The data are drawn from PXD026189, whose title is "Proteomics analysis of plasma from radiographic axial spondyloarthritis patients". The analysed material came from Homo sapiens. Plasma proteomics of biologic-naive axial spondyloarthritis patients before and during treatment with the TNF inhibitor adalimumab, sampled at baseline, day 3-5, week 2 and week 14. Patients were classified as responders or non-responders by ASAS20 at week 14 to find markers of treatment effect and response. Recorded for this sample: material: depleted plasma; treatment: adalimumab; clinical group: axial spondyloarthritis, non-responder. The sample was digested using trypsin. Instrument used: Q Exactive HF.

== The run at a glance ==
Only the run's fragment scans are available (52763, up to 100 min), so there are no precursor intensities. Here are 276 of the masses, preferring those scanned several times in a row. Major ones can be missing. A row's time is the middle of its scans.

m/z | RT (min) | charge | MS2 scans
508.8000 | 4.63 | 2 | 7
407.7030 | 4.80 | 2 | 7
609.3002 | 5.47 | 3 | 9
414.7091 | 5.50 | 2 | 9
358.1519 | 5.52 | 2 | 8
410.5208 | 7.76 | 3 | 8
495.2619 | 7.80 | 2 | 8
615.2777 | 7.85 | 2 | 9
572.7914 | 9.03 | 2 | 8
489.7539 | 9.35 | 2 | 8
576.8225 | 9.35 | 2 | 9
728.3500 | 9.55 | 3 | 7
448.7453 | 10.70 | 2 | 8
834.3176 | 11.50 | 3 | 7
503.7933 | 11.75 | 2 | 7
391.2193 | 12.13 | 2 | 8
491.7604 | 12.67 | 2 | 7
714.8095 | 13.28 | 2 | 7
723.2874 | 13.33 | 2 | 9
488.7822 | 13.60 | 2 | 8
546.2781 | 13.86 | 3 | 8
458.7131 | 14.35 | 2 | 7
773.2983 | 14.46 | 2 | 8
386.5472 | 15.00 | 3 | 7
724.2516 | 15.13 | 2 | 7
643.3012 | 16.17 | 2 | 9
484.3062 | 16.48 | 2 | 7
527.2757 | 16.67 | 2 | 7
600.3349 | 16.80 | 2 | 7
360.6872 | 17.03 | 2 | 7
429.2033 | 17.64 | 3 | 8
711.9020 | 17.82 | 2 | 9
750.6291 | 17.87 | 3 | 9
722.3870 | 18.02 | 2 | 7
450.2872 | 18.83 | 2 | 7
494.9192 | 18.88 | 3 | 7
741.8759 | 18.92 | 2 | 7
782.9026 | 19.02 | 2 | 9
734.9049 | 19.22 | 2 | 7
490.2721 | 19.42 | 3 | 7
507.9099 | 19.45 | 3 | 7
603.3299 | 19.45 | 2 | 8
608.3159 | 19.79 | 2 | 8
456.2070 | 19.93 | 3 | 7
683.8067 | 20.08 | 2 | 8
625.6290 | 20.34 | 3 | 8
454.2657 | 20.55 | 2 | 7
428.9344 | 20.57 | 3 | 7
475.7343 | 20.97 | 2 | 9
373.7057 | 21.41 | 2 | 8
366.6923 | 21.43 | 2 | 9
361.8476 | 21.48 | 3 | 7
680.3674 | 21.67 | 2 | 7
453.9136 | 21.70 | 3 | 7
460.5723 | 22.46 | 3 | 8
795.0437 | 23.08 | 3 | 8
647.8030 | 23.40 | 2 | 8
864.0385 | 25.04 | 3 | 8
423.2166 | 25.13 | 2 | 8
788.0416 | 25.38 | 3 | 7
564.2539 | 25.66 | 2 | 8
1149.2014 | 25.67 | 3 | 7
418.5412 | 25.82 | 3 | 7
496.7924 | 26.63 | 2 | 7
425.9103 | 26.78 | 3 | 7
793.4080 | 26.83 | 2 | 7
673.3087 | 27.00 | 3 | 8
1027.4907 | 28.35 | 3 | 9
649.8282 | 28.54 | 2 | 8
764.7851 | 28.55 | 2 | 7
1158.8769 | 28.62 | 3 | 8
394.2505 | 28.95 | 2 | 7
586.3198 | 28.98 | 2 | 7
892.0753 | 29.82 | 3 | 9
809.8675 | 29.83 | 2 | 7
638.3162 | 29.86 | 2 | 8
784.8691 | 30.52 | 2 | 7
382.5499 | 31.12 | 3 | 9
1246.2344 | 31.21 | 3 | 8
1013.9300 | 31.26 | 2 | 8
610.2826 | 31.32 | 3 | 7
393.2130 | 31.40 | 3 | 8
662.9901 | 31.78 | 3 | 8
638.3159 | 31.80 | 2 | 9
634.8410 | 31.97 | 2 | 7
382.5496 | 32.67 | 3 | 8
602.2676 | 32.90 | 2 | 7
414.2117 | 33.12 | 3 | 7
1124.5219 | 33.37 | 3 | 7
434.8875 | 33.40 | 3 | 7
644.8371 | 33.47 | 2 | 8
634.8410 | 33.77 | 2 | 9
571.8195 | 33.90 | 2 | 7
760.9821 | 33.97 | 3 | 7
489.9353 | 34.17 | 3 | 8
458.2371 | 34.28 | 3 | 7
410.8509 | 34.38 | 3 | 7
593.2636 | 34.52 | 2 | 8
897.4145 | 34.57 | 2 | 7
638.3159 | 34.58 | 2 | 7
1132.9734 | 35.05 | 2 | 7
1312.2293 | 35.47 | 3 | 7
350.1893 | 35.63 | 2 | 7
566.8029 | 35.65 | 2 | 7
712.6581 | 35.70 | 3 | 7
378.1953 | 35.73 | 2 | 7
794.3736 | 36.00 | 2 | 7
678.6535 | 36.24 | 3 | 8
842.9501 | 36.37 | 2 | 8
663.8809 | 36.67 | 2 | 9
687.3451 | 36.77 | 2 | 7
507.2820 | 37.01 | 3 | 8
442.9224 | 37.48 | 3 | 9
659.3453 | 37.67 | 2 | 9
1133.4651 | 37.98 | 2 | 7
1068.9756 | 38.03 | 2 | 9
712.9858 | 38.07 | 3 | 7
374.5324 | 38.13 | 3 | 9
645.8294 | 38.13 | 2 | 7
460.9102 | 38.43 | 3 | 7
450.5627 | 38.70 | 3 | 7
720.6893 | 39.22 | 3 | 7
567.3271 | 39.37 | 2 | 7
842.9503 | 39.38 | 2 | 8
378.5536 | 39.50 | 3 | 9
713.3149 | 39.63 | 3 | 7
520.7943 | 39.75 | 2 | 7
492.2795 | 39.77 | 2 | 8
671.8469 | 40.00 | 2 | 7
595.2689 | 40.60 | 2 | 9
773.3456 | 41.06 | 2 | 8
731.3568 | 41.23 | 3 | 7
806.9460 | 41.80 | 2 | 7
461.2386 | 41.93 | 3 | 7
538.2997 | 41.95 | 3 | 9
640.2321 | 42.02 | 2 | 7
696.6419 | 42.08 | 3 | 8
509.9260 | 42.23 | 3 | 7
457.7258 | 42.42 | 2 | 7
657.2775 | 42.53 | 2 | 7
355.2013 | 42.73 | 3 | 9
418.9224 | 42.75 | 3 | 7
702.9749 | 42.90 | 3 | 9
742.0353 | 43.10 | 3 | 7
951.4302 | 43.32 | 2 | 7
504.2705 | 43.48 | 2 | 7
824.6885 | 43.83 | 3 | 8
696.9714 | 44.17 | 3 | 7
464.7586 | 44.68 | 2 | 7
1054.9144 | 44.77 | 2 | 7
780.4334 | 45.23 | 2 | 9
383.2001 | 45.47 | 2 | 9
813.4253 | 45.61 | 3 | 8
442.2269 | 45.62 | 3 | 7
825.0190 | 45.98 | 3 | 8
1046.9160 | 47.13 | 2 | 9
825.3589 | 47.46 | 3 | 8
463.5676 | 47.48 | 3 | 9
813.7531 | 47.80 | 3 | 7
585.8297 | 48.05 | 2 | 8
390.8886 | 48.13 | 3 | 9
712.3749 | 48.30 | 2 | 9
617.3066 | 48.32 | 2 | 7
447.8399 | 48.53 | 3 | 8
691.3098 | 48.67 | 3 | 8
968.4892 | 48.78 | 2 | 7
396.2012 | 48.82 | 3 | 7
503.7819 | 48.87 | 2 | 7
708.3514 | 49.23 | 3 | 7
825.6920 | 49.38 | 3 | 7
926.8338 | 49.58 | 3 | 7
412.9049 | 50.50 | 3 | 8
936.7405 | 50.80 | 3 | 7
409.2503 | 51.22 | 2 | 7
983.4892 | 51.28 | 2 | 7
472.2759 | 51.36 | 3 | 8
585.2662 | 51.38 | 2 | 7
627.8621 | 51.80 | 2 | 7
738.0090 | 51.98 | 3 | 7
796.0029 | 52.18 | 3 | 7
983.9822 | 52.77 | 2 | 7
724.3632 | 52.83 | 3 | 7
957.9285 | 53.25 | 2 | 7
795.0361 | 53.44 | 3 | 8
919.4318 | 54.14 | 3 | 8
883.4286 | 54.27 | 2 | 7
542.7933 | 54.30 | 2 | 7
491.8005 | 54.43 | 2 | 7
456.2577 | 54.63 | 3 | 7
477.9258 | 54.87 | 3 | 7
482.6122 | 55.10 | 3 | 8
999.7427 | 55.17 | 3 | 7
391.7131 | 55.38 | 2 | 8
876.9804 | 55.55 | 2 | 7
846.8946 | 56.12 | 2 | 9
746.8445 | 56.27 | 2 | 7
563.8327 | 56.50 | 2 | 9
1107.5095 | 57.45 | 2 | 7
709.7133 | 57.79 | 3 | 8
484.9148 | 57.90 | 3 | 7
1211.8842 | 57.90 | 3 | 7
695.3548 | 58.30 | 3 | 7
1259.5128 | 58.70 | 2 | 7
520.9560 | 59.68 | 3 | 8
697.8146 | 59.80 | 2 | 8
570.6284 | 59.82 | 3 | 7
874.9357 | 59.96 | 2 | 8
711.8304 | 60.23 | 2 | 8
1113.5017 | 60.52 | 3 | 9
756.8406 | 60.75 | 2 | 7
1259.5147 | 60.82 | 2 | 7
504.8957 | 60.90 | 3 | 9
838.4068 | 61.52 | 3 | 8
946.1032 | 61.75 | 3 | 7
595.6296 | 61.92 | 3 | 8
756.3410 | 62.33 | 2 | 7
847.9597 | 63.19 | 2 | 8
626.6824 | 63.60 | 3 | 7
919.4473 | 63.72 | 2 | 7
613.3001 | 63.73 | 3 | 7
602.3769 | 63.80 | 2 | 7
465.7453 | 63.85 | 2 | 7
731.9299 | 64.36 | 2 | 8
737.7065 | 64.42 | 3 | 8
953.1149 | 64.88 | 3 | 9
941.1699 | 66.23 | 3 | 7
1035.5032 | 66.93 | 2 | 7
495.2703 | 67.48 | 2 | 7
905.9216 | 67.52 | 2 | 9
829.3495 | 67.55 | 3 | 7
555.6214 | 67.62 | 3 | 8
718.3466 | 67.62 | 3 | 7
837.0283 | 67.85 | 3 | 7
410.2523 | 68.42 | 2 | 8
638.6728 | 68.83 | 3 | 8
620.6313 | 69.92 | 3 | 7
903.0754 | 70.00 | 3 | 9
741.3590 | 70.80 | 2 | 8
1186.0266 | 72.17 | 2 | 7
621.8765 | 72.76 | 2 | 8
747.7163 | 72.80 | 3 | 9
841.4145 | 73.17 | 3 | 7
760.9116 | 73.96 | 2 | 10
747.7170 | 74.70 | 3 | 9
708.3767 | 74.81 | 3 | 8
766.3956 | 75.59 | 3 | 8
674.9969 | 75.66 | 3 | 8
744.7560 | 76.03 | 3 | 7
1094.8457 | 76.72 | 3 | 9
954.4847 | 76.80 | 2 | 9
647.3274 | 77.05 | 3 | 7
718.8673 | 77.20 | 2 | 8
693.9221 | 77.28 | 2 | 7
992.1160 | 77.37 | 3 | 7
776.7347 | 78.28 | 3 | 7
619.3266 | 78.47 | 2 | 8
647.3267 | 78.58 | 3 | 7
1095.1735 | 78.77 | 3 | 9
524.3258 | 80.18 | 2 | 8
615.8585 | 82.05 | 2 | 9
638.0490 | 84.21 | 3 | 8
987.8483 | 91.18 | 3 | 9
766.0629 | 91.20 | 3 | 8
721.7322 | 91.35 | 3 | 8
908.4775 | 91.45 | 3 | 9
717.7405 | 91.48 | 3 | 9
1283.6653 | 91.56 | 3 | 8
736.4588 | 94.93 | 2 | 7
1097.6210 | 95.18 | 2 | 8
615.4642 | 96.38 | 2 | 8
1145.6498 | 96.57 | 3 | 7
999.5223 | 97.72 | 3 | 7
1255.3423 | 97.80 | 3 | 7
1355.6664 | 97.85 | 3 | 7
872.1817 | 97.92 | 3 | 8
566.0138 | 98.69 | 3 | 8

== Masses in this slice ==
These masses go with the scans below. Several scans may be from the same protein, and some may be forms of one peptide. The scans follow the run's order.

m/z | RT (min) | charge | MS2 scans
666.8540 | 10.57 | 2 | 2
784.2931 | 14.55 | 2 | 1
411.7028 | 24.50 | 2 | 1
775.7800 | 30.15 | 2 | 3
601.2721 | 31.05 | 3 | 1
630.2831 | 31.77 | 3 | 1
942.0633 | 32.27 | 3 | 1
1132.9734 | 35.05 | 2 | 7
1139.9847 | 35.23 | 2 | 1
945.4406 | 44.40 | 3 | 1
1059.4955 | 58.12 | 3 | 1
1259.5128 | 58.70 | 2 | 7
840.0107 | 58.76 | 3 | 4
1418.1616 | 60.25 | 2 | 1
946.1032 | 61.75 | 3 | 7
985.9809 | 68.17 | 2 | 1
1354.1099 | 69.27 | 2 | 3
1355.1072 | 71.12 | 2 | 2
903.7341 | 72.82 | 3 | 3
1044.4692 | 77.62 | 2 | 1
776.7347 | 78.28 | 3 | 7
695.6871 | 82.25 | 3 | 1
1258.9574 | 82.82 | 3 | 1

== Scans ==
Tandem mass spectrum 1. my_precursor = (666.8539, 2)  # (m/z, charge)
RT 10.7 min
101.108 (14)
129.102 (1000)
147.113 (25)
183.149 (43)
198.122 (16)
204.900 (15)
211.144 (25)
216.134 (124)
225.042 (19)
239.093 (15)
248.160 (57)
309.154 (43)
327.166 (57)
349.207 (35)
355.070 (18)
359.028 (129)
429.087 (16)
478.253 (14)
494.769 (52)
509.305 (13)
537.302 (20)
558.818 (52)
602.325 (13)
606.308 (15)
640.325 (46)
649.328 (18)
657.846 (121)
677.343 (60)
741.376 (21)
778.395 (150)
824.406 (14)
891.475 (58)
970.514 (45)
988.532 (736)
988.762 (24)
Top hit: ESKPLTAQQ[+0.9840]TTK (prob. 90%) or ESKPLTAQ[+0.9840]QTTK (prob. 10%)
These differ only in where the modification sits.
Interpreted peaks under the best match: 129.102 y1-H2O | 988.532 y9 | 778.395 y7 | 216.134 int. SK | 657.846 parent-H2O²⁺ | 677.343 y6 | 891.475 y8 | 248.160 y2 | 327.166 b3-H2O | 558.818 y10²⁺ | 494.769 y9²⁺ | 640.325 int. PLTAQQ[+0.9840] | 970.514 y9-H2O | 183.149 int. PL-CO | 349.207 y3 | 147.113 y1 | 211.144 int. PL | 537.302 b5-H2O | 198.122 int. SK-H2O | 606.308 y5 | 478.253 y4 | 101.108 K immonium | 602.325 y11²⁺

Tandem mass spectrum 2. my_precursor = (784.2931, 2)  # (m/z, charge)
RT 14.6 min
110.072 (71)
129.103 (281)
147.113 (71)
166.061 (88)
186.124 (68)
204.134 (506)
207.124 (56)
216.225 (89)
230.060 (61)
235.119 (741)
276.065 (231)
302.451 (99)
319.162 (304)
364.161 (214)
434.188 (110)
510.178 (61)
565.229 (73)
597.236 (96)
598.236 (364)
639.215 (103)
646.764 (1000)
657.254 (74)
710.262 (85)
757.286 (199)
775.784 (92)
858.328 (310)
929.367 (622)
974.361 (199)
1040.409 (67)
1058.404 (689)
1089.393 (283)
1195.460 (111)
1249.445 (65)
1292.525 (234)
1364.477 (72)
Top hit: C[+57.0215]DPHEATC[+57.0215]YDDGK (prob. 99%)
Interpreted peaks: 646.764 y11²⁺ | 235.119 int. PH | 1058.404 y9 | 929.367 y8 | 204.134 y2 | 598.236 y10²⁺ | 858.328 y7 | 319.162 y3 | 129.103 y1-H2O | 1292.525 y11 | 276.065 b2 | 364.161 int. PHE | 757.286 y6 | 1195.460 y10 | 434.188 y4 | 639.215 b5 | 775.784 parent-NH3²⁺ | 710.262 b6 | 147.113 y1 | 110.072 H immonium | 186.124 y2-H2O | 1040.409 y9-H2O | 1249.445 b10 | 510.178 b4 | 207.124 int. PH-CO

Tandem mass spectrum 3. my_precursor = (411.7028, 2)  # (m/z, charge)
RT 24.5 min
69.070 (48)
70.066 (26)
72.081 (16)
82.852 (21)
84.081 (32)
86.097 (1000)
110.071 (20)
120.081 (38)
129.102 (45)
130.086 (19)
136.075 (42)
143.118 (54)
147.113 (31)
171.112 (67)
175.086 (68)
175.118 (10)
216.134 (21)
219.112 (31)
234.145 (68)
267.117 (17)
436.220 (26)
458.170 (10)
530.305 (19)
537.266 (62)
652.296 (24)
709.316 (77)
Top hit: IGDTW[+15.9949]SK (prob. 90%)
Interpreted peaks: 86.097 L/I immonium | 709.316 y6 | 234.145 y2 | 171.112 b2 | 537.266 y4 | 143.118 a2 | 129.102 y1-H2O | 84.081 K-NH3 immonium | 147.113 y1 | 436.220 y3 | 652.296 y5 | 216.134 y2-H2O | 130.086 y1-NH3

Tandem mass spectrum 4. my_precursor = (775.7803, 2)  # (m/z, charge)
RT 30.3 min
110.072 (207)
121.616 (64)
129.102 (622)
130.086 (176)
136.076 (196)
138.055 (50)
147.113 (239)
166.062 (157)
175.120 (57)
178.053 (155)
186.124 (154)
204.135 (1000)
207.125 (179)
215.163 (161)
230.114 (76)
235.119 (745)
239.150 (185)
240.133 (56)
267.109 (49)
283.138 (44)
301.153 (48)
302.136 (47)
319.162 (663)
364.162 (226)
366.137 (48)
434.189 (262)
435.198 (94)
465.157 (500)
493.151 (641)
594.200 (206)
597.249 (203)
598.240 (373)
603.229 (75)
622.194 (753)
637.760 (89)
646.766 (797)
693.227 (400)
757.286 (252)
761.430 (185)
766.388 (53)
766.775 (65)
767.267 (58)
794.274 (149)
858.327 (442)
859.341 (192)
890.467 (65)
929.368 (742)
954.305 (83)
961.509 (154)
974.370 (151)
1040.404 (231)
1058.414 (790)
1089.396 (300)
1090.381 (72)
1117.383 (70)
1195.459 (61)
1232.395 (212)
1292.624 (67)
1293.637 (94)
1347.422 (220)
Against scan 2, this peptide measures about 17.03 Da lighter. Shared peaks include that scan's y4, y6, y7, y8, y9, y10, y10²⁺ and y11²⁺. Shifted by that mass: scan 2's b4 to 493.151, b5 to 622.194, b6 to 693.227, b10 to 1232.395.
Top hit: C[+39.9949]DPHEATC[+57.0215]YDDGK (prob. 75%)
Interpreted peaks: 204.135 y2 | 646.766 y11²⁺ | 1058.414 y9 | 622.194 b5 | 235.119 int. PH | 929.368 y8 | 319.162 y3 | 493.151 b4 | 129.102 y1-H2O | 465.157 a4 | 858.327 y7 | 693.227 b6 | 598.240 y10²⁺ | 434.189 y4 | 757.286 y6 | 147.113 y1 | 1040.404 y9-H2O | 364.162 int. PHE | 1347.422 b11 | 1232.395 b10 | 110.072 H immonium | 594.200 a5 | 597.249 y5 | 136.076 Y immonium | 207.125 int. PH-CO | 130.086 y1-NH3 | 186.124 y2-H2O | 794.274 b7 | 435.198 int. PHEA | 637.760 y11-H2O²⁺ | 954.305 b8 | 1117.383 b9 | 766.775 parent-H2O²⁺ | 1195.459 y10 | 767.267 parent-NH3²⁺ | 267.109 int. HE | 301.153 y3-H2O | 302.136 y3-NH3

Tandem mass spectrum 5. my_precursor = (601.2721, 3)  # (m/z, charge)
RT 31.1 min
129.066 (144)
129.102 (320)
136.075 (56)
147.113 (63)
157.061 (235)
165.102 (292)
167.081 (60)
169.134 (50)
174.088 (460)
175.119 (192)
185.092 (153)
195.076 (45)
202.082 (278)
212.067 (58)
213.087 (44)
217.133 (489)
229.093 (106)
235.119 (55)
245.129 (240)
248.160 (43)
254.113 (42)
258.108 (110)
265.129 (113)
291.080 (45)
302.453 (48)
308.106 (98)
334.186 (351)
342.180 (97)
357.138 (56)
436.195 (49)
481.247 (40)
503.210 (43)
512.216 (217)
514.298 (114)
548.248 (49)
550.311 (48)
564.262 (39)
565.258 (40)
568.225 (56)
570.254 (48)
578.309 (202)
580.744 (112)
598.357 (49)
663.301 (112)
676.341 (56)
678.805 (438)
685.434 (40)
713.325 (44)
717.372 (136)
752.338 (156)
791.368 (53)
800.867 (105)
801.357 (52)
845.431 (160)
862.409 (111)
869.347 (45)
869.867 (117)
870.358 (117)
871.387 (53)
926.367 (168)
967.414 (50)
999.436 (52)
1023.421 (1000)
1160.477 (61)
Top hit: NSPFPVHPGTAEC[+57.0215]C[+57.0215]TK (prob. 99%)
Interpreted peaks: 1023.421 y9 | 174.088 a2 | 678.805 y12²⁺ | 334.186 int. PVH | 129.102 y1-H2O | 202.082 b2 | 512.216 y9²⁺ | 578.309 int. PFPVH | 926.367 y8 | 752.338 y13²⁺ | 580.744 y10²⁺ | 800.867 y14²⁺ | 342.180 int. PFP | 147.113 y1 | 1160.477 y10 | 568.225 y4 | 869.347 y7 | 248.160 y2 | 503.210 y9-H2O²⁺

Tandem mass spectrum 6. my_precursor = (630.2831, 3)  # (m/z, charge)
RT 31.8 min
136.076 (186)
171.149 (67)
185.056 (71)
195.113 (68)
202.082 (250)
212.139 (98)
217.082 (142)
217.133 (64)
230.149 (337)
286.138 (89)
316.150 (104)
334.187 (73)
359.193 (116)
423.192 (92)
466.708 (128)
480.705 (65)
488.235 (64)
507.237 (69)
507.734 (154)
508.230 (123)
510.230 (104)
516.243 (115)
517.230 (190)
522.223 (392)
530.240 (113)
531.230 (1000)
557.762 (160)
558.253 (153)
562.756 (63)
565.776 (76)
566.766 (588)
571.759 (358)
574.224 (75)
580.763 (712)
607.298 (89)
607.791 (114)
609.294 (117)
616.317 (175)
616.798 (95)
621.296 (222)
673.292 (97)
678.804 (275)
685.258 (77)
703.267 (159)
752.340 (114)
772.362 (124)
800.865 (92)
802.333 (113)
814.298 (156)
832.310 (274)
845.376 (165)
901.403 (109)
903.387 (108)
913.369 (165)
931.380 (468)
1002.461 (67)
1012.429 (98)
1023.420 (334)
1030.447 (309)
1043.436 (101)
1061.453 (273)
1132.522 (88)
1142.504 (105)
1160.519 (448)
Against scan 5, this peptide measures about 87.03 Da heavier. Shared peaks include scan 5's y9, y12²⁺, y13²⁺ and y14²⁺.
Top hit: SNSPFPVHPGTAEC[+57.0215]C[+57.0215]TK (prob. 80%)
Interpreted peaks: 230.149 y2-H2O | 1023.420 y9 | 678.804 y12²⁺ | 202.082 b2 | 752.340 y13²⁺ | 901.403 y16²⁺ | 800.865 y14²⁺ | 185.056 b2-NH3

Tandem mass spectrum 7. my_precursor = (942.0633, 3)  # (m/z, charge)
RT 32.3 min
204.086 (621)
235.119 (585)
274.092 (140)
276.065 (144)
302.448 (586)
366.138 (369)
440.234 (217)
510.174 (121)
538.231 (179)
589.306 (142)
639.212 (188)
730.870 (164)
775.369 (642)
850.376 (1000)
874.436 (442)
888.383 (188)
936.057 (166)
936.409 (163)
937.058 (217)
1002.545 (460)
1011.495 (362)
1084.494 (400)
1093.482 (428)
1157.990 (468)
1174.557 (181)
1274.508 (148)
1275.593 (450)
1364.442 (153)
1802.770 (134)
Relative to scan 2, this peptide measures about 1256.60 Da heavier. Shared peaks include scan 2's b2, b4 and b5.
Top hit: C[+57.0215]DPHEATC[+57.0215]YDDGKTYHVGEQWQK (prob. 90%)
Interpreted peaks: 850.376 y21³⁺ | 775.369 y6 | 235.119 int. PH | 1157.990 y19²⁺ | 1275.593 y10 | 874.436 y7 | 1093.482 y18²⁺ | 1011.495 y8 | 639.212 b5 | 1174.557 y9 | 936.057 parent-H2O³⁺ | 730.870 y12²⁺ | 1364.442 b11 | 276.065 b2 | 589.306 y4 | 510.174 b4

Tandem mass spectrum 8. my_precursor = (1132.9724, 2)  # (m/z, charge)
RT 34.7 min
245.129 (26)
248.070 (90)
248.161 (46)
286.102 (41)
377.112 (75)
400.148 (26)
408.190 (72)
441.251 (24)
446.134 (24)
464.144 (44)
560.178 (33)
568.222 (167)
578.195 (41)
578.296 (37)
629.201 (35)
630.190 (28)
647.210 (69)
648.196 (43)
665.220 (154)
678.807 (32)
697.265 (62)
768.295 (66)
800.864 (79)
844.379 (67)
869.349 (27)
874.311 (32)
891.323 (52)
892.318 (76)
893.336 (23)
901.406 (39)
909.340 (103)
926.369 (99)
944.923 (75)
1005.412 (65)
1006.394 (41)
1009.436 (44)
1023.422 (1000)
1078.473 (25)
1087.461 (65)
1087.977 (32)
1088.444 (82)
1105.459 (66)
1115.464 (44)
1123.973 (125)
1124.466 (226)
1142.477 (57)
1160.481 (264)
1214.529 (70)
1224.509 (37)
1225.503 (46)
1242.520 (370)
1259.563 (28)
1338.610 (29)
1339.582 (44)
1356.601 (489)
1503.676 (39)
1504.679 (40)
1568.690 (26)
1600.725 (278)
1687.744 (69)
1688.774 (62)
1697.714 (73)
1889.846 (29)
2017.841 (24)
Against scan 5, this peptide measures about 463.14 Da heavier. Shared peaks include that scan's y2, y4, y7, y8, y9, y10, y12²⁺ and y14²⁺. Shifted by that mass: scan 5's b2 to 665.220 (b6 here).
Top hit: SC[+57.0215]ESNSPFPVHPGTAEC[+57.0215]C[+57.0215]TK (prob. 99%)
Interpreted peaks: 1023.422 y9 | 1356.601 y12 | 1242.520 b11 | 1600.725 y14 | 1160.481 y10 | 1124.466 parent-NH3²⁺ | 568.222 y4 | 665.220 b6 | 1123.973 parent-H2O²⁺ | 909.340 b8 | 926.369 y8 | 248.070 b2 | 1088.444 b10-NH3 | 800.864 y14²⁺ | 892.318 b8-NH3 | 377.112 b3 | 944.923 y17²⁺ | 1697.714 b16 | 408.190 y3 | 1214.529 a11 | 647.210 b6-H2O | 1687.744 y15 | 844.379 y15²⁺ | 768.295 y6 | 1105.459 b10 | 1005.412 y9-H2O | 1087.461 b10-H2O | 697.265 y5 | 1142.477 y10-H2O | 891.323 b8-H2O | 248.161 y2 | 1225.503 b11-NH3 | 1339.582 b12 | 1009.436 y18²⁺ | 464.144 b4 | 648.196 b6-NH3 | 1006.394 b9 | 1504.679 y13 13C | 1503.676 y13 | 901.406 y16²⁺ | 1224.509 b11-H2O | 560.178 b5-H2O | 678.807 y12²⁺ | 869.349 y7 | 1568.690 b15 | 245.129 int. PF | 441.251 int. PFPV | 446.134 b4-H2O

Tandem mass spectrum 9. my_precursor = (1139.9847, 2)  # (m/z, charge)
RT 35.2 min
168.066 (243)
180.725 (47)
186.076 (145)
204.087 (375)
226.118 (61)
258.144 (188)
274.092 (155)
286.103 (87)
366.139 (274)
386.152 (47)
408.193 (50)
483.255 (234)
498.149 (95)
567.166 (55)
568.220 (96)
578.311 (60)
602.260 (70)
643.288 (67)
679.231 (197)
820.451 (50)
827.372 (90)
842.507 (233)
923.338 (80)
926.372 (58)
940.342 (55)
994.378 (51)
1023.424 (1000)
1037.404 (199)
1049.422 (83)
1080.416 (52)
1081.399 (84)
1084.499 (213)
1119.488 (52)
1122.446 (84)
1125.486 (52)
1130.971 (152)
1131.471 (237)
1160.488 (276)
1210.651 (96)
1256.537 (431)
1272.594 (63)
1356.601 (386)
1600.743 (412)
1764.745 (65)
Top hit: SC[+57.0215]E[+14.0157]SNSPFPVHPGTAEC[+57.0215]C[+57.0215]TK (prob. 35%)
Interpreted peaks: 1023.424 y9 | 1256.537 b11 | 1600.743 y14 | 1356.601 y12 | 1160.488 y10 | 1131.471 parent-NH3²⁺ | 679.231 b6 | 1130.971 parent-H2O²⁺ | 568.220 y4 | 923.338 b8 | 578.311 int. PFPVH | 926.372 y8 | 1119.488 b10 | 408.193 y3

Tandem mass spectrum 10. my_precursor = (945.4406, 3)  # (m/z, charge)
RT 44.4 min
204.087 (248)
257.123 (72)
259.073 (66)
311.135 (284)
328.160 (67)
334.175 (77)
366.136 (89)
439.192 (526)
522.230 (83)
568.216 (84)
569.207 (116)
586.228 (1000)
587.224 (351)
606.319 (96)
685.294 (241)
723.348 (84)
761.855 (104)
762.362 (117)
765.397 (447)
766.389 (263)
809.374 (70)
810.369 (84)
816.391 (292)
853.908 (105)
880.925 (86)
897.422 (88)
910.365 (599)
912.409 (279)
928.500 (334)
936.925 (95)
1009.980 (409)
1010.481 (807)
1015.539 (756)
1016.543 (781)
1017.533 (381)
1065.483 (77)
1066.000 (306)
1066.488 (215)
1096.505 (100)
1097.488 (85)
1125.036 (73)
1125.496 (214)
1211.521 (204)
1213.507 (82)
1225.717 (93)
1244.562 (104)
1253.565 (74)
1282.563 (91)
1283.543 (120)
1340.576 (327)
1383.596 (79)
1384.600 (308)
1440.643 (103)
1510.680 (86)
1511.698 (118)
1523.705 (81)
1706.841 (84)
Top hit: Q[+0.9840]AQQMVQ[+0.9840]PQSPVAVSQSKPGC[+57.0215]YDNGK (prob. 20%) or QAQQ[+0.9840]MVQ[+0.9840]PQSPVAVSQSKPGC[+57.0215]YDNGK (prob. 15%) or QAQQMVQ[+0.9840]PQ[+0.9840]SPVAVSQSKPGC[+57.0215]YDNGK (prob. 15%) or Q[+0.9840]AQQMVQPQSPVAVSQSKPGC[+57.0215]YDNGK selected as M+1 (prob. 10%)
Interpreted peaks under the best match: 1010.481 y19²⁺ 13C | 910.365 y8 | 439.192 b4-H2O | 1009.980 y19²⁺ | 1340.576 y12 | 1066.000 y20-NH3²⁺ | 311.135 b3-H2O | 1125.496 y10 | 853.908 y16²⁺ | 1244.562 y23-H2O²⁺ | 897.422 y17²⁺ | 1510.680 y14 | 1706.841 y16 | 1065.483 y20-H2O²⁺ | 1253.565 y11 | 328.160 int. AQQ

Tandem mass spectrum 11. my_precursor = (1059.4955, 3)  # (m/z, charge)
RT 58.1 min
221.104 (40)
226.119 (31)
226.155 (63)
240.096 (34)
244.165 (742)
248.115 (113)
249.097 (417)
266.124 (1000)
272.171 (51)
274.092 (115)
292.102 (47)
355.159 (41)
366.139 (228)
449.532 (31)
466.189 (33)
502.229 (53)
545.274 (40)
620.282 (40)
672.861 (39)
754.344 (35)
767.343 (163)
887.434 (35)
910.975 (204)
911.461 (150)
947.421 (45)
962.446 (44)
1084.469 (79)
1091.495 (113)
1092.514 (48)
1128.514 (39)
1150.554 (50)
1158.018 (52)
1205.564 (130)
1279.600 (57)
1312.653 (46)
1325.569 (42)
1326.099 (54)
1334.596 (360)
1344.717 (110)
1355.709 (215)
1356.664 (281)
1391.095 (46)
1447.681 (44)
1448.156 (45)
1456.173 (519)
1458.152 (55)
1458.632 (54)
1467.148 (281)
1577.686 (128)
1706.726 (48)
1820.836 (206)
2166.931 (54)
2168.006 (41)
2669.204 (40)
Top hit: HQPQEFPTYVEPTN[+0.9840]DEIC[+57.0215]EAFRKDPK (prob. 40%)
Interpreted peaks: 266.124 b2 | 244.165 y2 | 1456.173 y24²⁺ | 249.097 b2-NH3 | 1334.596 y22-H2O²⁺ | 1467.148 b24²⁺ | 1820.836 y15 | 767.343 b6 | 1205.564 y20²⁺ | 248.115 b2-H2O | 226.155 y2-H2O | 1458.152 b24-H2O²⁺ | 1458.632 b24-NH3²⁺ | 502.229 int. PQEF | 1150.554 y9 | 947.421 b8-H2O | 1447.681 y24-NH3²⁺ | 355.159 int. PQE | 620.282 b5 | 2669.204 y22-NH3 | 1128.514 b9 | 226.119 int. QP

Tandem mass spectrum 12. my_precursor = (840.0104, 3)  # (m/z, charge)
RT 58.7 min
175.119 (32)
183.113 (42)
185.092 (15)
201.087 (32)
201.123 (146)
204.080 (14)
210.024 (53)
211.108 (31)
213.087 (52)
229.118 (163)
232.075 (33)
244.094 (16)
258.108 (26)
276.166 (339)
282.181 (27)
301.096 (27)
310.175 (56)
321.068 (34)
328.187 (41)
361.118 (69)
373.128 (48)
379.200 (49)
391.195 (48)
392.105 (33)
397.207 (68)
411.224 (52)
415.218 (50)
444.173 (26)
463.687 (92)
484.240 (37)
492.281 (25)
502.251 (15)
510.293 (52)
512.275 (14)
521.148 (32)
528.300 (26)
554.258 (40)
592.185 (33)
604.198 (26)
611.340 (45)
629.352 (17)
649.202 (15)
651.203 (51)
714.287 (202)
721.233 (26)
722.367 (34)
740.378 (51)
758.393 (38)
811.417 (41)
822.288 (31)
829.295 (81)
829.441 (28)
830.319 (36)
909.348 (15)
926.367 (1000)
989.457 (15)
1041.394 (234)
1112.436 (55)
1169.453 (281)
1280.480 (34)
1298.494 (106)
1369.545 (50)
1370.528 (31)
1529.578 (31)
Top hit: EVVSLTEAC[+57.0215]C[+57.0215]AEGADPDC[+57.0215]YDTR (prob. 99%)
Interpreted peaks: 926.367 y7 | 276.166 y2 | 1169.453 y10 | 1041.394 y8 | 714.287 y5 | 229.118 b2 | 201.123 a2 | 1298.494 y11 | 463.687 y7²⁺ | 361.118 int. EAC[+57.0215] | 397.207 b4-H2O | 310.175 b3-H2O | 1112.436 y9 | 510.293 b5-H2O | 213.087 int. DP | 740.378 b7-H2O | 651.203 int. PDC[+57.0215]YD | 1369.545 y12 | 415.218 b4 | 391.195 y3 | 611.340 b6-H2O | 811.417 b8-H2O | 328.187 b3 | 554.258 y4 | 758.393 b7 | 1280.480 y11-H2O | 321.068 int. C[+57.0215]C[+57.0215] | 392.105 int. AC[+57.0215]C[+57.0215] | 232.075 int. AC[+57.0215] | 521.148 int. EAC[+57.0215]C[+57.0215] | 175.119 y1 | 201.087 int. EA | 211.108 b2-H2O | 528.300 b5 | 258.108 int. AEG | 629.352 b6 | 244.094 int. GAD | 909.348 y7-NH3 | 185.092 int. DP-CO | 989.457 b9 | 204.080 int. AC[+57.0215]-CO

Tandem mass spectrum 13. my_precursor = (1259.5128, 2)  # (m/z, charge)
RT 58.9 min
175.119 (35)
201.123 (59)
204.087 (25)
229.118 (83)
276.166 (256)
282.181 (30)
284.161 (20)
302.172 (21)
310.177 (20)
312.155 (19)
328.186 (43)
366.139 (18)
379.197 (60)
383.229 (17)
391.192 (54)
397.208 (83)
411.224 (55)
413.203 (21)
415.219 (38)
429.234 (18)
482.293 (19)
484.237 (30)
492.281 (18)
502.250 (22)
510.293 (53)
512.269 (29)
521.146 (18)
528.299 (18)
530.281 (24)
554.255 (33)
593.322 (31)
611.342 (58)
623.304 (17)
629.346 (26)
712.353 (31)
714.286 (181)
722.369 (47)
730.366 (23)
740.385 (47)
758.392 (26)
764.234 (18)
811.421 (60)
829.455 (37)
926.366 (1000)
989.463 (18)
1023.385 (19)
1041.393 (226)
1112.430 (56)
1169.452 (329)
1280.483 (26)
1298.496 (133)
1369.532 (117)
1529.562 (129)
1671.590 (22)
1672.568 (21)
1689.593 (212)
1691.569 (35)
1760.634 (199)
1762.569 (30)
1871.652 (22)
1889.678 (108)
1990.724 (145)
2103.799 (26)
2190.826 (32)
The same neutral mass as scan 12, at another charge and at about the same time. Shared peaks include that scan's y4, y5, y7, y8, y9, y10, y11 and y12.
Top hit: EVVSLTEAC[+57.0215]C[+57.0215]AEGADPDC[+57.0215]YDTR (prob. 99%)
Interpreted peaks: 926.366 y7 | 1169.452 y10 | 276.166 y2 | 1041.393 y8 | 1689.593 y14 | 1760.634 y15 | 714.286 y5 | 1990.724 y17 | 1298.496 y11 | 1529.562 y13 | 1369.532 y12 | 1889.678 y16 | 229.118 b2 | 397.208 b4-H2O | 811.421 b8-H2O | 201.123 a2 | 611.342 b6-H2O | 1112.430 y9 | 391.192 y3 | 510.293 b5-H2O | 740.385 b7-H2O | 328.186 b3 | 415.219 b4 | 175.119 y1 | 554.255 y4 | 2190.826 y19 | 758.392 b7 | 1280.483 y11-H2O | 629.346 b6 | 2103.799 y18 | 1871.652 y16-H2O | 1671.590 y14-H2O | 1672.568 y14-NH3 | 302.172 int. SLT | 284.161 int. SLT-H2O | 310.177 b3-H2O | 1023.385 y8-H2O | 528.299 b5 | 989.463 b9 | 521.146 int. EAC[+57.0215]C[+57.0215]

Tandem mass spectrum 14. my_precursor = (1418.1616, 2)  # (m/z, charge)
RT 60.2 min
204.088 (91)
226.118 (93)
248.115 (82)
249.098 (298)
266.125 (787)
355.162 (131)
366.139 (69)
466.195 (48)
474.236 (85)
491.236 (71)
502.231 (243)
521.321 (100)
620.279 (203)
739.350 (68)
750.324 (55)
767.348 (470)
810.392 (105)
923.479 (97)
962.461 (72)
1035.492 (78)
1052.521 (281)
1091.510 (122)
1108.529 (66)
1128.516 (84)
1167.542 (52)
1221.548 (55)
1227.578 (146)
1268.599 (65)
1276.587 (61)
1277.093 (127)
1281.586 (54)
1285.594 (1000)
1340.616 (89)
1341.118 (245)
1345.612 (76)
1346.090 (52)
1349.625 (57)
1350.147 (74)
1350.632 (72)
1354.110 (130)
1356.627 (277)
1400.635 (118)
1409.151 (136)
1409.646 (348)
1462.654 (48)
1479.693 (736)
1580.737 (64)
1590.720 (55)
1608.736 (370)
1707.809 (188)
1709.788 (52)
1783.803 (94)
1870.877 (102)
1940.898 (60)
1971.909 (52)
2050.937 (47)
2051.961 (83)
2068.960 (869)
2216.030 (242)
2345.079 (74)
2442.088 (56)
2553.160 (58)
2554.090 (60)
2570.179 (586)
Top hit: HQPQEFPTYVEPTNDEIC[+57.0215]EAFRK (prob. 99%)
Interpreted peaks: 1285.594 y21²⁺ | 2068.960 y17 | 266.125 b2 | 1479.693 y12 | 2570.179 y21 | 767.348 b6 | 1608.736 y13 | 1409.646 parent-NH3²⁺ | 249.098 b2-NH3 | 1052.521 y8 | 1356.627 b11 | 1341.118 y22-NH3²⁺ | 502.231 int. PQEF | 2216.030 y18 | 620.279 b5 | 1707.809 y14 | 1227.578 b10 | 1409.151 parent-H2O²⁺ | 355.162 int. PQE | 1277.093 y21-NH3²⁺ | 810.392 y6 | 1870.877 y15 | 521.321 y4 | 923.479 y7 | 1783.803 b15 | 226.118 int. QP | 1340.616 y22-H2O²⁺ | 1128.516 b9 | 2051.961 y17-NH3 | 248.115 b2-H2O | 1035.492 y8-NH3 | 2345.079 y19 | 491.236 b4 | 739.350 a6 | 1108.529 y18²⁺ | 1276.587 y21-H2O²⁺ | 2553.160 y21-NH3 | 1349.625 y22²⁺ | 750.324 b6-NH3 | 1590.720 y13-H2O | 1281.586 y10 | 1971.909 y16 | 1167.542 y9 | 1462.654 y12-NH3 | 2050.937 y17-H2O

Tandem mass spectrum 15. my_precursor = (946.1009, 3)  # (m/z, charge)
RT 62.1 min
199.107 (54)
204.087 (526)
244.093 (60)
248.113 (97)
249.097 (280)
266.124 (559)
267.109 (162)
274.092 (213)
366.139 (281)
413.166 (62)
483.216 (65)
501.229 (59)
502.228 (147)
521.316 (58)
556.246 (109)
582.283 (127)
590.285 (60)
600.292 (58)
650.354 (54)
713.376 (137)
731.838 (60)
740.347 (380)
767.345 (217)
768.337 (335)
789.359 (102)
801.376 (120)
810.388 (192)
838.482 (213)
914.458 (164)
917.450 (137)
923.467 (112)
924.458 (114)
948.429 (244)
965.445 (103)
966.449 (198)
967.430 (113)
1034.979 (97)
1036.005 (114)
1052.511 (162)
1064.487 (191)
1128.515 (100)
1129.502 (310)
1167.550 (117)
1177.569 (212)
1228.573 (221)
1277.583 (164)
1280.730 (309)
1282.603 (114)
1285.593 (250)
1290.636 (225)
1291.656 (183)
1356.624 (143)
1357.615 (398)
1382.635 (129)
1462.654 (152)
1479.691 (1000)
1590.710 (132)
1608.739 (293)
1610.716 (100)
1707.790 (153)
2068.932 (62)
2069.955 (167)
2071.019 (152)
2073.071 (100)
Top hit: HQPQEFPTYVEPTNDEIC[+57.0215]EAFRK selected as M+1 (prob. 90%)
Interpreted peaks: 1479.691 y12 | 266.124 b2 | 740.347 y12²⁺ | 1608.739 y13 | 249.097 b2-NH3 | 1285.593 y21²⁺ | 948.429 b8-NH3 | 1228.573 y20-NH3²⁺ | 767.345 b6 | 966.449 b8 13C | 810.388 y6 | 1052.511 y8 | 1707.790 y14 | 1462.654 y12-NH3 | 502.228 int. PQEF | 1356.624 b11 | 1590.710 y13-H2O | 1382.635 y11 | 1167.550 y9 | 923.467 y7 | 556.246 b9-NH3²⁺ | 965.445 b8 | 1128.515 b9 | 1034.979 y17²⁺ | 248.113 b2-H2O | 483.216 int. QPQE | 2068.932 y17 | 590.285 int. PTYVE | 731.838 y12-NH3²⁺ | 521.316 y4 | 199.107 int. PT | 650.354 y5

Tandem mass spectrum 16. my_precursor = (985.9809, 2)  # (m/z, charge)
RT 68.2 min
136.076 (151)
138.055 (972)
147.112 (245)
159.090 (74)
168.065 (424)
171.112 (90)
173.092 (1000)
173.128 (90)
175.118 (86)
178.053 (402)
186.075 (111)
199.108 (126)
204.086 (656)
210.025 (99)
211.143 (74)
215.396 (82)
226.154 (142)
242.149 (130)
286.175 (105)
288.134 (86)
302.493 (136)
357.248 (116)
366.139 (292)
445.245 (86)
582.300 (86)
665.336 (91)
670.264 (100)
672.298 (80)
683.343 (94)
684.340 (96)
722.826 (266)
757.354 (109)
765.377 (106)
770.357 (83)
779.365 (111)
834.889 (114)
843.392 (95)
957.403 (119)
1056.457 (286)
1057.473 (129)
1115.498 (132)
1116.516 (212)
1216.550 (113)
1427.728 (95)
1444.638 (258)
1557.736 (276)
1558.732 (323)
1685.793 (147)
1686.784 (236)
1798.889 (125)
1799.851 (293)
Top hit: TPFVTHPGYDTGNGIQLPG (prob. 98%)
Interpreted peaks: 173.092 y2 | 1558.732 b15 13C | 1557.736 b15 | 722.826 b14²⁺ | 1444.638 b14 | 1686.784 b16 13C | 1116.516 y11-H2O | 136.076 Y immonium | 1685.793 b16 | 1115.498 b10 | 199.108 b2 | 1798.889 b17 | 834.889 b16-NH3²⁺ | 1216.550 b11 | 779.365 b15²⁺ | 286.175 y3 | 843.392 b16²⁺ | 683.343 b6 | 665.336 b6-H2O | 171.112 a2 | 445.245 b4 | 582.300 int. PFVTH | 770.357 b15-H2O²⁺

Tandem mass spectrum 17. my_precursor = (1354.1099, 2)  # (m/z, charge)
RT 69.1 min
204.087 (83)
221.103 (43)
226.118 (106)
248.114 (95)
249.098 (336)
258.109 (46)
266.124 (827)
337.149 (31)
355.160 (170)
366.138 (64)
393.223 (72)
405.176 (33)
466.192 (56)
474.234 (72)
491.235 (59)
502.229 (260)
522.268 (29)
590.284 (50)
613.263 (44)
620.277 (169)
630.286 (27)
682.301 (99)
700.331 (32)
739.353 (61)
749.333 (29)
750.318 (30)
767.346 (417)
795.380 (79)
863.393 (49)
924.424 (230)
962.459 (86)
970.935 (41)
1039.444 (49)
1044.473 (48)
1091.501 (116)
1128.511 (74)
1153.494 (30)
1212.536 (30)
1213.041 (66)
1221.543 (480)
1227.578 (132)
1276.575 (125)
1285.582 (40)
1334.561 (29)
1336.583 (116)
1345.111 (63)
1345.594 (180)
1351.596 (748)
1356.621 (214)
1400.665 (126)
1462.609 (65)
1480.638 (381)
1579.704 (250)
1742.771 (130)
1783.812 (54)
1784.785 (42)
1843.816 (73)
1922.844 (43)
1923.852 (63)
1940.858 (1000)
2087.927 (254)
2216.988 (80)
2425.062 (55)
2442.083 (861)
Against scan 14, the neutral mass is about 128.10 Da lighter. The peaks in common include scan 14's b2, b4, b5, b6, b9, b10, b11 and b15. Shifted by that mass: that scan's y4 to 393.223 (y3 here), y6 to 682.301 (y5 here), y7 to 795.380 (y6 here), y8 to 924.424 (y7 here), y9 to 1039.444 (y8 here).
Top hit: HQPQEFPTYVEPTNDEIC[+57.0215]EAFR (prob. 99%)
Interpreted peaks: 1940.858 y16 | 2442.083 y20 | 266.124 b2 | 1351.596 y11 | 1221.543 y20²⁺ | 767.346 b6 | 1480.638 y12 | 249.098 b2-NH3 | 502.229 int. PQEF | 2087.927 y17 | 1579.704 y13 | 924.424 y7 | 1356.621 b11 | 1345.594 parent-NH3²⁺ | 355.160 int. PQE | 620.277 b5 | 1227.578 b10 | 1742.771 y14 | 1276.575 y21-H2O²⁺ | 226.118 int. QP | 682.301 y5 | 248.114 b2-H2O | 2216.988 y18 | 795.380 y6 | 1128.511 b9 | 1843.816 y15 | 393.223 y3 | 1213.041 y20-NH3²⁺ | 1462.609 y12-H2O | 1345.111 parent-H2O²⁺ | 1923.852 y16-NH3 | 739.353 a6 | 491.235 b4 | 2425.062 y20-NH3 | 1783.812 b15 | 590.284 int. PTYVE | 1039.444 y8 | 1044.473 y17²⁺ | 258.109 int. QE | 1922.844 y16-H2O | 970.935 y16²⁺ | 1285.582 y21²⁺ | 405.176 int. QEF | 700.331 int. PQEFPT | 337.149 int. PQE-H2O | 750.318 b6-NH3 | 1212.536 y20-H2O²⁺ | 1153.494 y9 | 749.333 b6-H2O | 522.268 y4 | 1334.561 y11-NH3

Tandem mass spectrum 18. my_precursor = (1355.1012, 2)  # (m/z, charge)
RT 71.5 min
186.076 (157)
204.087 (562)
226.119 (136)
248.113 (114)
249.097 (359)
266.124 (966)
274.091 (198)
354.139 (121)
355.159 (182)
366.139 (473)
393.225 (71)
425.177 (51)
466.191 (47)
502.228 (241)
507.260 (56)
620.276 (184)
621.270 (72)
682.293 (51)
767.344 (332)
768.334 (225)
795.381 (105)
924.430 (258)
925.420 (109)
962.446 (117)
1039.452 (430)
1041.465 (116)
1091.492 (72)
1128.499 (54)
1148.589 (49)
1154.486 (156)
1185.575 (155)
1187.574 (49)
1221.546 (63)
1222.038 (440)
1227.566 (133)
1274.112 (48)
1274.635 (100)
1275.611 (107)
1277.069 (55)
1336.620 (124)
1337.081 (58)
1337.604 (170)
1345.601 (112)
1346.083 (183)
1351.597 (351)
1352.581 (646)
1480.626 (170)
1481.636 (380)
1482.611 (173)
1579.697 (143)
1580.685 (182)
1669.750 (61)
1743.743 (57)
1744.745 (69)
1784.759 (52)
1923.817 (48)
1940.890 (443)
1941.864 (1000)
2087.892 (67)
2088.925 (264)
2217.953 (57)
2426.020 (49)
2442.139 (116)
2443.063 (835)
Top hit: HQPQEFPTYVEPTN[+0.9840]DEIC[+57.0215]EAFR selected as M+1 (prob. 90%)
Interpreted peaks: 1941.864 y16 | 266.124 b2 | 2443.063 y20 | 1352.581 y11 | 1222.038 y20²⁺ | 1039.452 y8 | 1481.636 y12 | 249.097 b2-NH3 | 767.344 b6 | 2088.925 y17 | 924.430 y7 | 502.228 int. PQEF | 620.276 b5 | 1346.083 parent-NH3²⁺ | 1580.685 y13 | 355.159 int. PQE | 1154.486 y9 | 226.119 int. QP | 1227.566 b10 | 248.113 b2-H2O | 1345.601 parent-H2O²⁺ | 795.381 y6 | 393.225 y3 | 1744.745 y14 13C | 1669.750 b14 | 2217.953 y18 | 1743.743 y14 | 1277.069 y21-H2O²⁺ | 1128.499 b9 | 1784.759 b15 | 682.293 y5 | 2426.020 y20-NH3 | 1923.817 y16-H2O

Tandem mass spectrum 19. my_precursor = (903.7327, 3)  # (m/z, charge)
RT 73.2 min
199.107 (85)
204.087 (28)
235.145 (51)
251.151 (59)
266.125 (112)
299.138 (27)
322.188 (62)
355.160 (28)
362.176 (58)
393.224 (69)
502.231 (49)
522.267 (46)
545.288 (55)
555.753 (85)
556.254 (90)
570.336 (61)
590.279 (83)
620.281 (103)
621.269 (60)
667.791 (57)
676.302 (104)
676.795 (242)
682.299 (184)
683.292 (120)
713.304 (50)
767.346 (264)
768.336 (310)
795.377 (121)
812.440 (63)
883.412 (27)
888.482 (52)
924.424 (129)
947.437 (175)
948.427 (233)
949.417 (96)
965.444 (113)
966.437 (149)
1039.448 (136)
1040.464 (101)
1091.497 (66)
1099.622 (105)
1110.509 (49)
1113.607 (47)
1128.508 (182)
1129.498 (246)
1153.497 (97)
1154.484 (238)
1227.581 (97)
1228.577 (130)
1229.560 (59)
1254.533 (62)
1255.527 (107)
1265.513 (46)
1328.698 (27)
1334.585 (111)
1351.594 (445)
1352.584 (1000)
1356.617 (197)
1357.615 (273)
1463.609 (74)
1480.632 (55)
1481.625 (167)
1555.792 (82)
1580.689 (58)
Top hit: HQPQEFPTYVEPTN[+0.9840]DEIC[+57.0215]EAFR selected as M+1 (prob. 85%)
Interpreted peaks: 1352.584 y11 | 1357.615 b11 13C | 767.346 b6 | 676.795 y11²⁺ | 1154.484 y9 | 948.427 b8-NH3 | 1356.617 b11 | 682.299 y5 | 1128.508 b9 | 947.437 b8-H2O | 1481.625 y12 | 1039.448 y8 | 1228.577 b10 13C | 924.424 y7 | 795.377 y6 | 965.444 b8 | 266.125 b2 | 1334.585 y11-H2O | 1255.527 y10 | 620.281 b5 | 1227.581 b10 | 556.254 b9-NH3²⁺ | 199.107 int. PT | 555.753 b9-H2O²⁺ | 590.279 int. PTYVE | 1463.609 y12-H2O | 393.224 y3 | 322.188 y2 | 1580.689 y13 | 667.791 y11-H2O²⁺ | 502.231 int. PQEF | 1110.509 b9-H2O | 522.267 y4 | 355.160 int. PQE

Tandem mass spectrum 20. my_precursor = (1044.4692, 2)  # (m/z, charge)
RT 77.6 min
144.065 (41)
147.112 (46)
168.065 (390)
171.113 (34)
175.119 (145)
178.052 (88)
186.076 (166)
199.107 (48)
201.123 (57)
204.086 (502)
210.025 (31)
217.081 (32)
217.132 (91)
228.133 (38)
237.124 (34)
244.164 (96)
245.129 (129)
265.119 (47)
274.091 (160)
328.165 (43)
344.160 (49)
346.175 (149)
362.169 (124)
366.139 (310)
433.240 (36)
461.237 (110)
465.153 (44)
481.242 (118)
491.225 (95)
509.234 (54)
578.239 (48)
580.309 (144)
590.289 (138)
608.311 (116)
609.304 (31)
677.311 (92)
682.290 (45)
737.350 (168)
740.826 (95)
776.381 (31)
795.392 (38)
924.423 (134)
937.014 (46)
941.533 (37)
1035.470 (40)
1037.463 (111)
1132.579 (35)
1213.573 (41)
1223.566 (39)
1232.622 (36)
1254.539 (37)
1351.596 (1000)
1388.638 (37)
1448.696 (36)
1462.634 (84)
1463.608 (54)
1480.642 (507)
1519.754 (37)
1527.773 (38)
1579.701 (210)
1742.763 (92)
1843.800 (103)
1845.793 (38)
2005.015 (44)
Compared with scan 17, this peptide measures about 619.28 Da lighter. The peaks in common include scan 17's y5, y6, y7, y11, y12, y13, y14 and y15. Moved by the same mass: scan 17's b9 to 509.234 (b4 here), b10 to 608.311 (b5 here), b11 to 737.350 (b6 here).
Top hit: FPTYVEPTNDEIC[+57.0215]EAFR (prob. 99%)
Interpreted peaks: 1351.596 y11 | 1480.642 y12 | 1579.701 y13 | 737.350 b6 | 346.175 b3 | 175.119 y1 | 580.309 a5 | 590.289 b5-H2O | 924.423 y7 | 245.129 b2 | 362.169 int. PTY | 481.242 a4 | 608.311 b5 | 461.237 int. PTYV | 1843.800 y15 | 740.826 y12²⁺ | 491.225 b4-H2O | 1742.763 y14 | 217.132 a2 | 1462.634 y12-H2O | 1463.608 y12-NH3 | 509.234 b4 | 344.160 int. PTY-H2O | 199.107 int. PT | 265.119 int. TY | 682.290 y5 | 328.165 b3-H2O | 1035.470 parent-H2O²⁺ | 795.392 y6 | 1254.539 y10 | 1388.638 b12-H2O | 171.113 int. PT-CO | 237.124 int. TY-CO

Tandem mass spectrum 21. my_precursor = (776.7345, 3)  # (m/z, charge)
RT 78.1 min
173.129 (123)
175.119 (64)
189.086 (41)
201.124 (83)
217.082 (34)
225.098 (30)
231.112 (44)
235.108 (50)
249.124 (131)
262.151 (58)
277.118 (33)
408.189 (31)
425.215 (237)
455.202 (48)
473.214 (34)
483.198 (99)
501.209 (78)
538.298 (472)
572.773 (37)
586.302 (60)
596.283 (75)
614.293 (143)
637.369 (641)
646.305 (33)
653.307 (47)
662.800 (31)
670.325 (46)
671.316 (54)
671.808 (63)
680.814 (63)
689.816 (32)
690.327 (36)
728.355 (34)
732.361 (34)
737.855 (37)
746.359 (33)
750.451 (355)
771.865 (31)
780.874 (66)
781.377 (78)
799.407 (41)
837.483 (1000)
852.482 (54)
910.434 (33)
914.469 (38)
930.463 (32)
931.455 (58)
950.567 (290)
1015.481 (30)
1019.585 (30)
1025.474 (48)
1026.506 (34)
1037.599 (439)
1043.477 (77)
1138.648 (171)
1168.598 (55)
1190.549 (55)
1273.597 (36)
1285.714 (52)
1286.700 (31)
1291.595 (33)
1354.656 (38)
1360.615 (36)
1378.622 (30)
Top hit: EFSHLGKEDFTSLSLVLYSR (prob. 99%)
Interpreted peaks: 837.483 y7 | 637.369 y5 | 538.298 y4 | 1037.599 y9 | 750.451 y6 | 950.567 y8 | 425.215 y3 | 1138.648 y10 | 614.293 b5 | 249.124 a2 | 173.129 int. SL-CO | 483.198 b4-H2O | 201.124 int. SL | 781.377 b14-H2O²⁺ 13C | 501.209 b4 | 1043.477 b9 | 596.283 b5-H2O | 780.874 b14-H2O²⁺ | 175.119 y1 | 680.814 b12-H2O²⁺ | 586.302 a5 | 262.151 y2 | 1190.549 b10 | 671.316 b6 | 1285.714 y11 | 235.108 int. FS | 1025.474 b9-H2O | 653.307 b6-H2O | 189.086 int. TS | 799.407 b7 | 1360.615 b12-H2O | 473.214 a4 | 277.118 b2 | 646.305 b11²⁺ | 746.359 b13²⁺ | 1291.595 b11 | 910.434 b8-H2O | 689.816 b12²⁺ | 408.189 y3-NH3 | 225.098 int. SH | 1015.481 a9 | 1378.622 b12 | 1019.585 y9-H2O

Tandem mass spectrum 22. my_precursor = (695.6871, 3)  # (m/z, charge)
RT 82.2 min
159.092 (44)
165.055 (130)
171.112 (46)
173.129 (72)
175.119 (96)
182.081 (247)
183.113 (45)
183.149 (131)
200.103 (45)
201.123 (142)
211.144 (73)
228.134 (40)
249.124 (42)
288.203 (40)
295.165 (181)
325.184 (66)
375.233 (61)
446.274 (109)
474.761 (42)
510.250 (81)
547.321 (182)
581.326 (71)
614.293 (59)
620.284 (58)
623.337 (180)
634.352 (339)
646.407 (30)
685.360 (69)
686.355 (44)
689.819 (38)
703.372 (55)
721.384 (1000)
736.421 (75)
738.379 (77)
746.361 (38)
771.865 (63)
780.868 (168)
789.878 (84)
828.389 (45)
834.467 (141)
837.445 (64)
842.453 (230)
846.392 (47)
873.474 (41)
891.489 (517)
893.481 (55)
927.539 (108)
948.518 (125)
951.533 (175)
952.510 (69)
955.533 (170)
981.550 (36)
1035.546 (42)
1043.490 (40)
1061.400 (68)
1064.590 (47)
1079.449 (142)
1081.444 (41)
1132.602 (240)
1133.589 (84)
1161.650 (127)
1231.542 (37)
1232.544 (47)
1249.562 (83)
Compared with scan 21, this peptide measures about 243.14 Da lighter. Recurring here: scan 21's b5, b9, b12²⁺ and b13²⁺.
Top hit: EFSHLGKEDFTSLSLVLY (prob. 90%)
Interpreted peaks: 182.081 y1 | 295.165 y2 | 780.868 b14-H2O²⁺ | 789.878 b14²⁺ | 614.293 b5 | 249.124 a2 | 1043.490 b9 | 746.361 b13²⁺ | 689.819 b12²⁺

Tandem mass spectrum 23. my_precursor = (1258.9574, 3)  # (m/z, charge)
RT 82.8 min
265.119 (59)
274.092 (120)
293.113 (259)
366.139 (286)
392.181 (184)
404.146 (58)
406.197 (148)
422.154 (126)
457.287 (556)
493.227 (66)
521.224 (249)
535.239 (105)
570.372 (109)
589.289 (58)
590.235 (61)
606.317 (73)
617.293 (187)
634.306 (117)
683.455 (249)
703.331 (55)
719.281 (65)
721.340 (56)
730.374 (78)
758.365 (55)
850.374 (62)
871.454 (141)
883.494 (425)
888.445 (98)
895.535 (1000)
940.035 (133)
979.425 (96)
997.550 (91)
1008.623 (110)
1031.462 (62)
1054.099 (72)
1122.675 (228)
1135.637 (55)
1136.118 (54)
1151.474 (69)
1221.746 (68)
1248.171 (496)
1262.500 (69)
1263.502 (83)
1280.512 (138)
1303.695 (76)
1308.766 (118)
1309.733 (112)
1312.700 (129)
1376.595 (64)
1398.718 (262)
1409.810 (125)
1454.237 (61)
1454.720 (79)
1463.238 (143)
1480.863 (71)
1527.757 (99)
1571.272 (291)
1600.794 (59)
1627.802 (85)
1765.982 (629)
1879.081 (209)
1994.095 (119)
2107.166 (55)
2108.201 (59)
Top hit: VEYELSEEGDEPQYLDLPSTATSVNIPDLLPGRK (prob. 99%)
Interpreted peaks: 895.535 y8 | 1765.982 y17 | 457.287 y4 | 1248.171 y23²⁺ | 883.494 y17²⁺ | 1571.272 y29²⁺ | 1398.718 y26²⁺ | 293.113 int. EY | 521.224 b4 | 683.455 y6 | 1122.675 y10 | 1879.081 y18 | 617.293 int. PQYLD | 392.181 b3 | 406.197 int. YEL | 1463.238 y27²⁺ | 1280.512 b11 | 940.035 y18²⁺ | 1312.700 y24²⁺ | 422.154 int. EYE | 1409.810 y13 | 1994.095 y19 | 1308.766 y12 | 634.306 b5 | 1008.623 y9 | 570.372 y5 | 535.239 int. EYEL | 1527.757 y28²⁺ | 979.425 b8 | 997.550 y19²⁺ | 1627.802 y30²⁺ | 1263.502 b11-H2O 13C | 1454.720 y27-NH3²⁺ | 730.374 int. PQYLDL | 1303.695 y24-H2O²⁺ | 606.317 a5 | 1054.099 y20²⁺ | 1480.863 y14 | 1151.474 b10 | 1262.500 b11-H2O | 1221.746 y11 | 493.227 a4 | 850.374 b7 | 1454.237 y27-H2O²⁺ | 265.119 int. EY-CO | 404.146 int. EYE-H2O | 721.340 b6 | 703.331 b6-H2O | 2107.166 y20 | 1135.637 y21²⁺

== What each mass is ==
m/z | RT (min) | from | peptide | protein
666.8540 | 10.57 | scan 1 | ESKPLTAQQ[+0.9840]TTK (site uncertain) | FN1
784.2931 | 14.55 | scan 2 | C[+57.0215]DPHEATC[+57.0215]YDDGK | FN1
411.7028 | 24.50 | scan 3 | IGDTW[+15.9949]SK | FN1
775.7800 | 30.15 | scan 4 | C[+39.9949]DPHEATC[+57.0215]YDDGK (uncertain) | FN1, if the peptide is right
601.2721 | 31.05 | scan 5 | NSPFPVHPGTAEC[+57.0215]C[+57.0215]TK | GC
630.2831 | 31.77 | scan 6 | SNSPFPVHPGTAEC[+57.0215]C[+57.0215]TK (uncertain) | GC, if the peptide is right
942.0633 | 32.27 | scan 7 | C[+57.0215]DPHEATC[+57.0215]YDDGKTYHVGEQWQK | FN1
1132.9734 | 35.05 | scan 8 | SC[+57.0215]ESNSPFPVHPGTAEC[+57.0215]C[+57.0215]TK | GC
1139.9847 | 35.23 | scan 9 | SC[+57.0215]E[+14.0157]SNSPFPVHPGTAEC[+57.0215]C[+57.0215]TK (only a guess) | GC, if the peptide is right
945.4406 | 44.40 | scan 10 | Q[+0.9840]AQQMVQ[+0.9840]PQSPVAVSQSKPGC[+57.0215]YDNGK (only a guess) | FN1, if the peptide is right
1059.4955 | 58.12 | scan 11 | HQPQEFPTYVEPTN[+0.9840]DEIC[+57.0215]EAFRKDPK (only a guess) | GC, if the peptide is right
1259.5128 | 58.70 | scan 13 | EVVSLTEAC[+57.0215]C[+57.0215]AEGADPDC[+57.0215]YDTR | GC
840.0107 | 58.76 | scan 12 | EVVSLTEAC[+57.0215]C[+57.0215]AEGADPDC[+57.0215]YDTR | GC
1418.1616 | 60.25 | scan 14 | HQPQEFPTYVEPTNDEIC[+57.0215]EAFRK | GC
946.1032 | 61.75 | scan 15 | HQPQEFPTYVEPTNDEIC[+57.0215]EAFRK selected as M+1 | GC
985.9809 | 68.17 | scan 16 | TPFVTHPGYDTGNGIQLPG | FN1
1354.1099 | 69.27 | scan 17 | HQPQEFPTYVEPTNDEIC[+57.0215]EAFR | GC
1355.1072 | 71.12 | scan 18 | HQPQEFPTYVEPTN[+0.9840]DEIC[+57.0215]EAFR selected as M+1 | GC
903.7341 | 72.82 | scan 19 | HQPQEFPTYVEPTN[+0.9840]DEIC[+57.0215]EAFR selected as M+1 | GC
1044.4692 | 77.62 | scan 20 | FPTYVEPTNDEIC[+57.0215]EAFR | GC
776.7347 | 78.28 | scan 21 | EFSHLGKEDFTSLSLVLYSR | GC
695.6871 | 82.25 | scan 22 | EFSHLGKEDFTSLSLVLY | GC
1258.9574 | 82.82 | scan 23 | VEYELSEEGDEPQYLDLPSTATSVNIPDLLPGRK | FN1

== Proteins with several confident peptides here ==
- Scans 1, 2, 3, 7, 16 and 23: 6 peptides of Fibronectin (FN1, P02751). These scans cover residues 242-248, 752-785, 985-996, 2111-2129 and 2379-2401 of its 2477 residues. Scans 4 and 10 may belong here too.
- Scans 5, 8, 12, 13, 14, 15, 17, 18, 19, 20, 21 and 22: 8 peptides of Vitamin D-binding protein (GC, P02774). These scans cover residues 31-50, 66-87, 95-114 and 128-150 of its 474 residues. Scans 6, 9 and 11 may belong here too.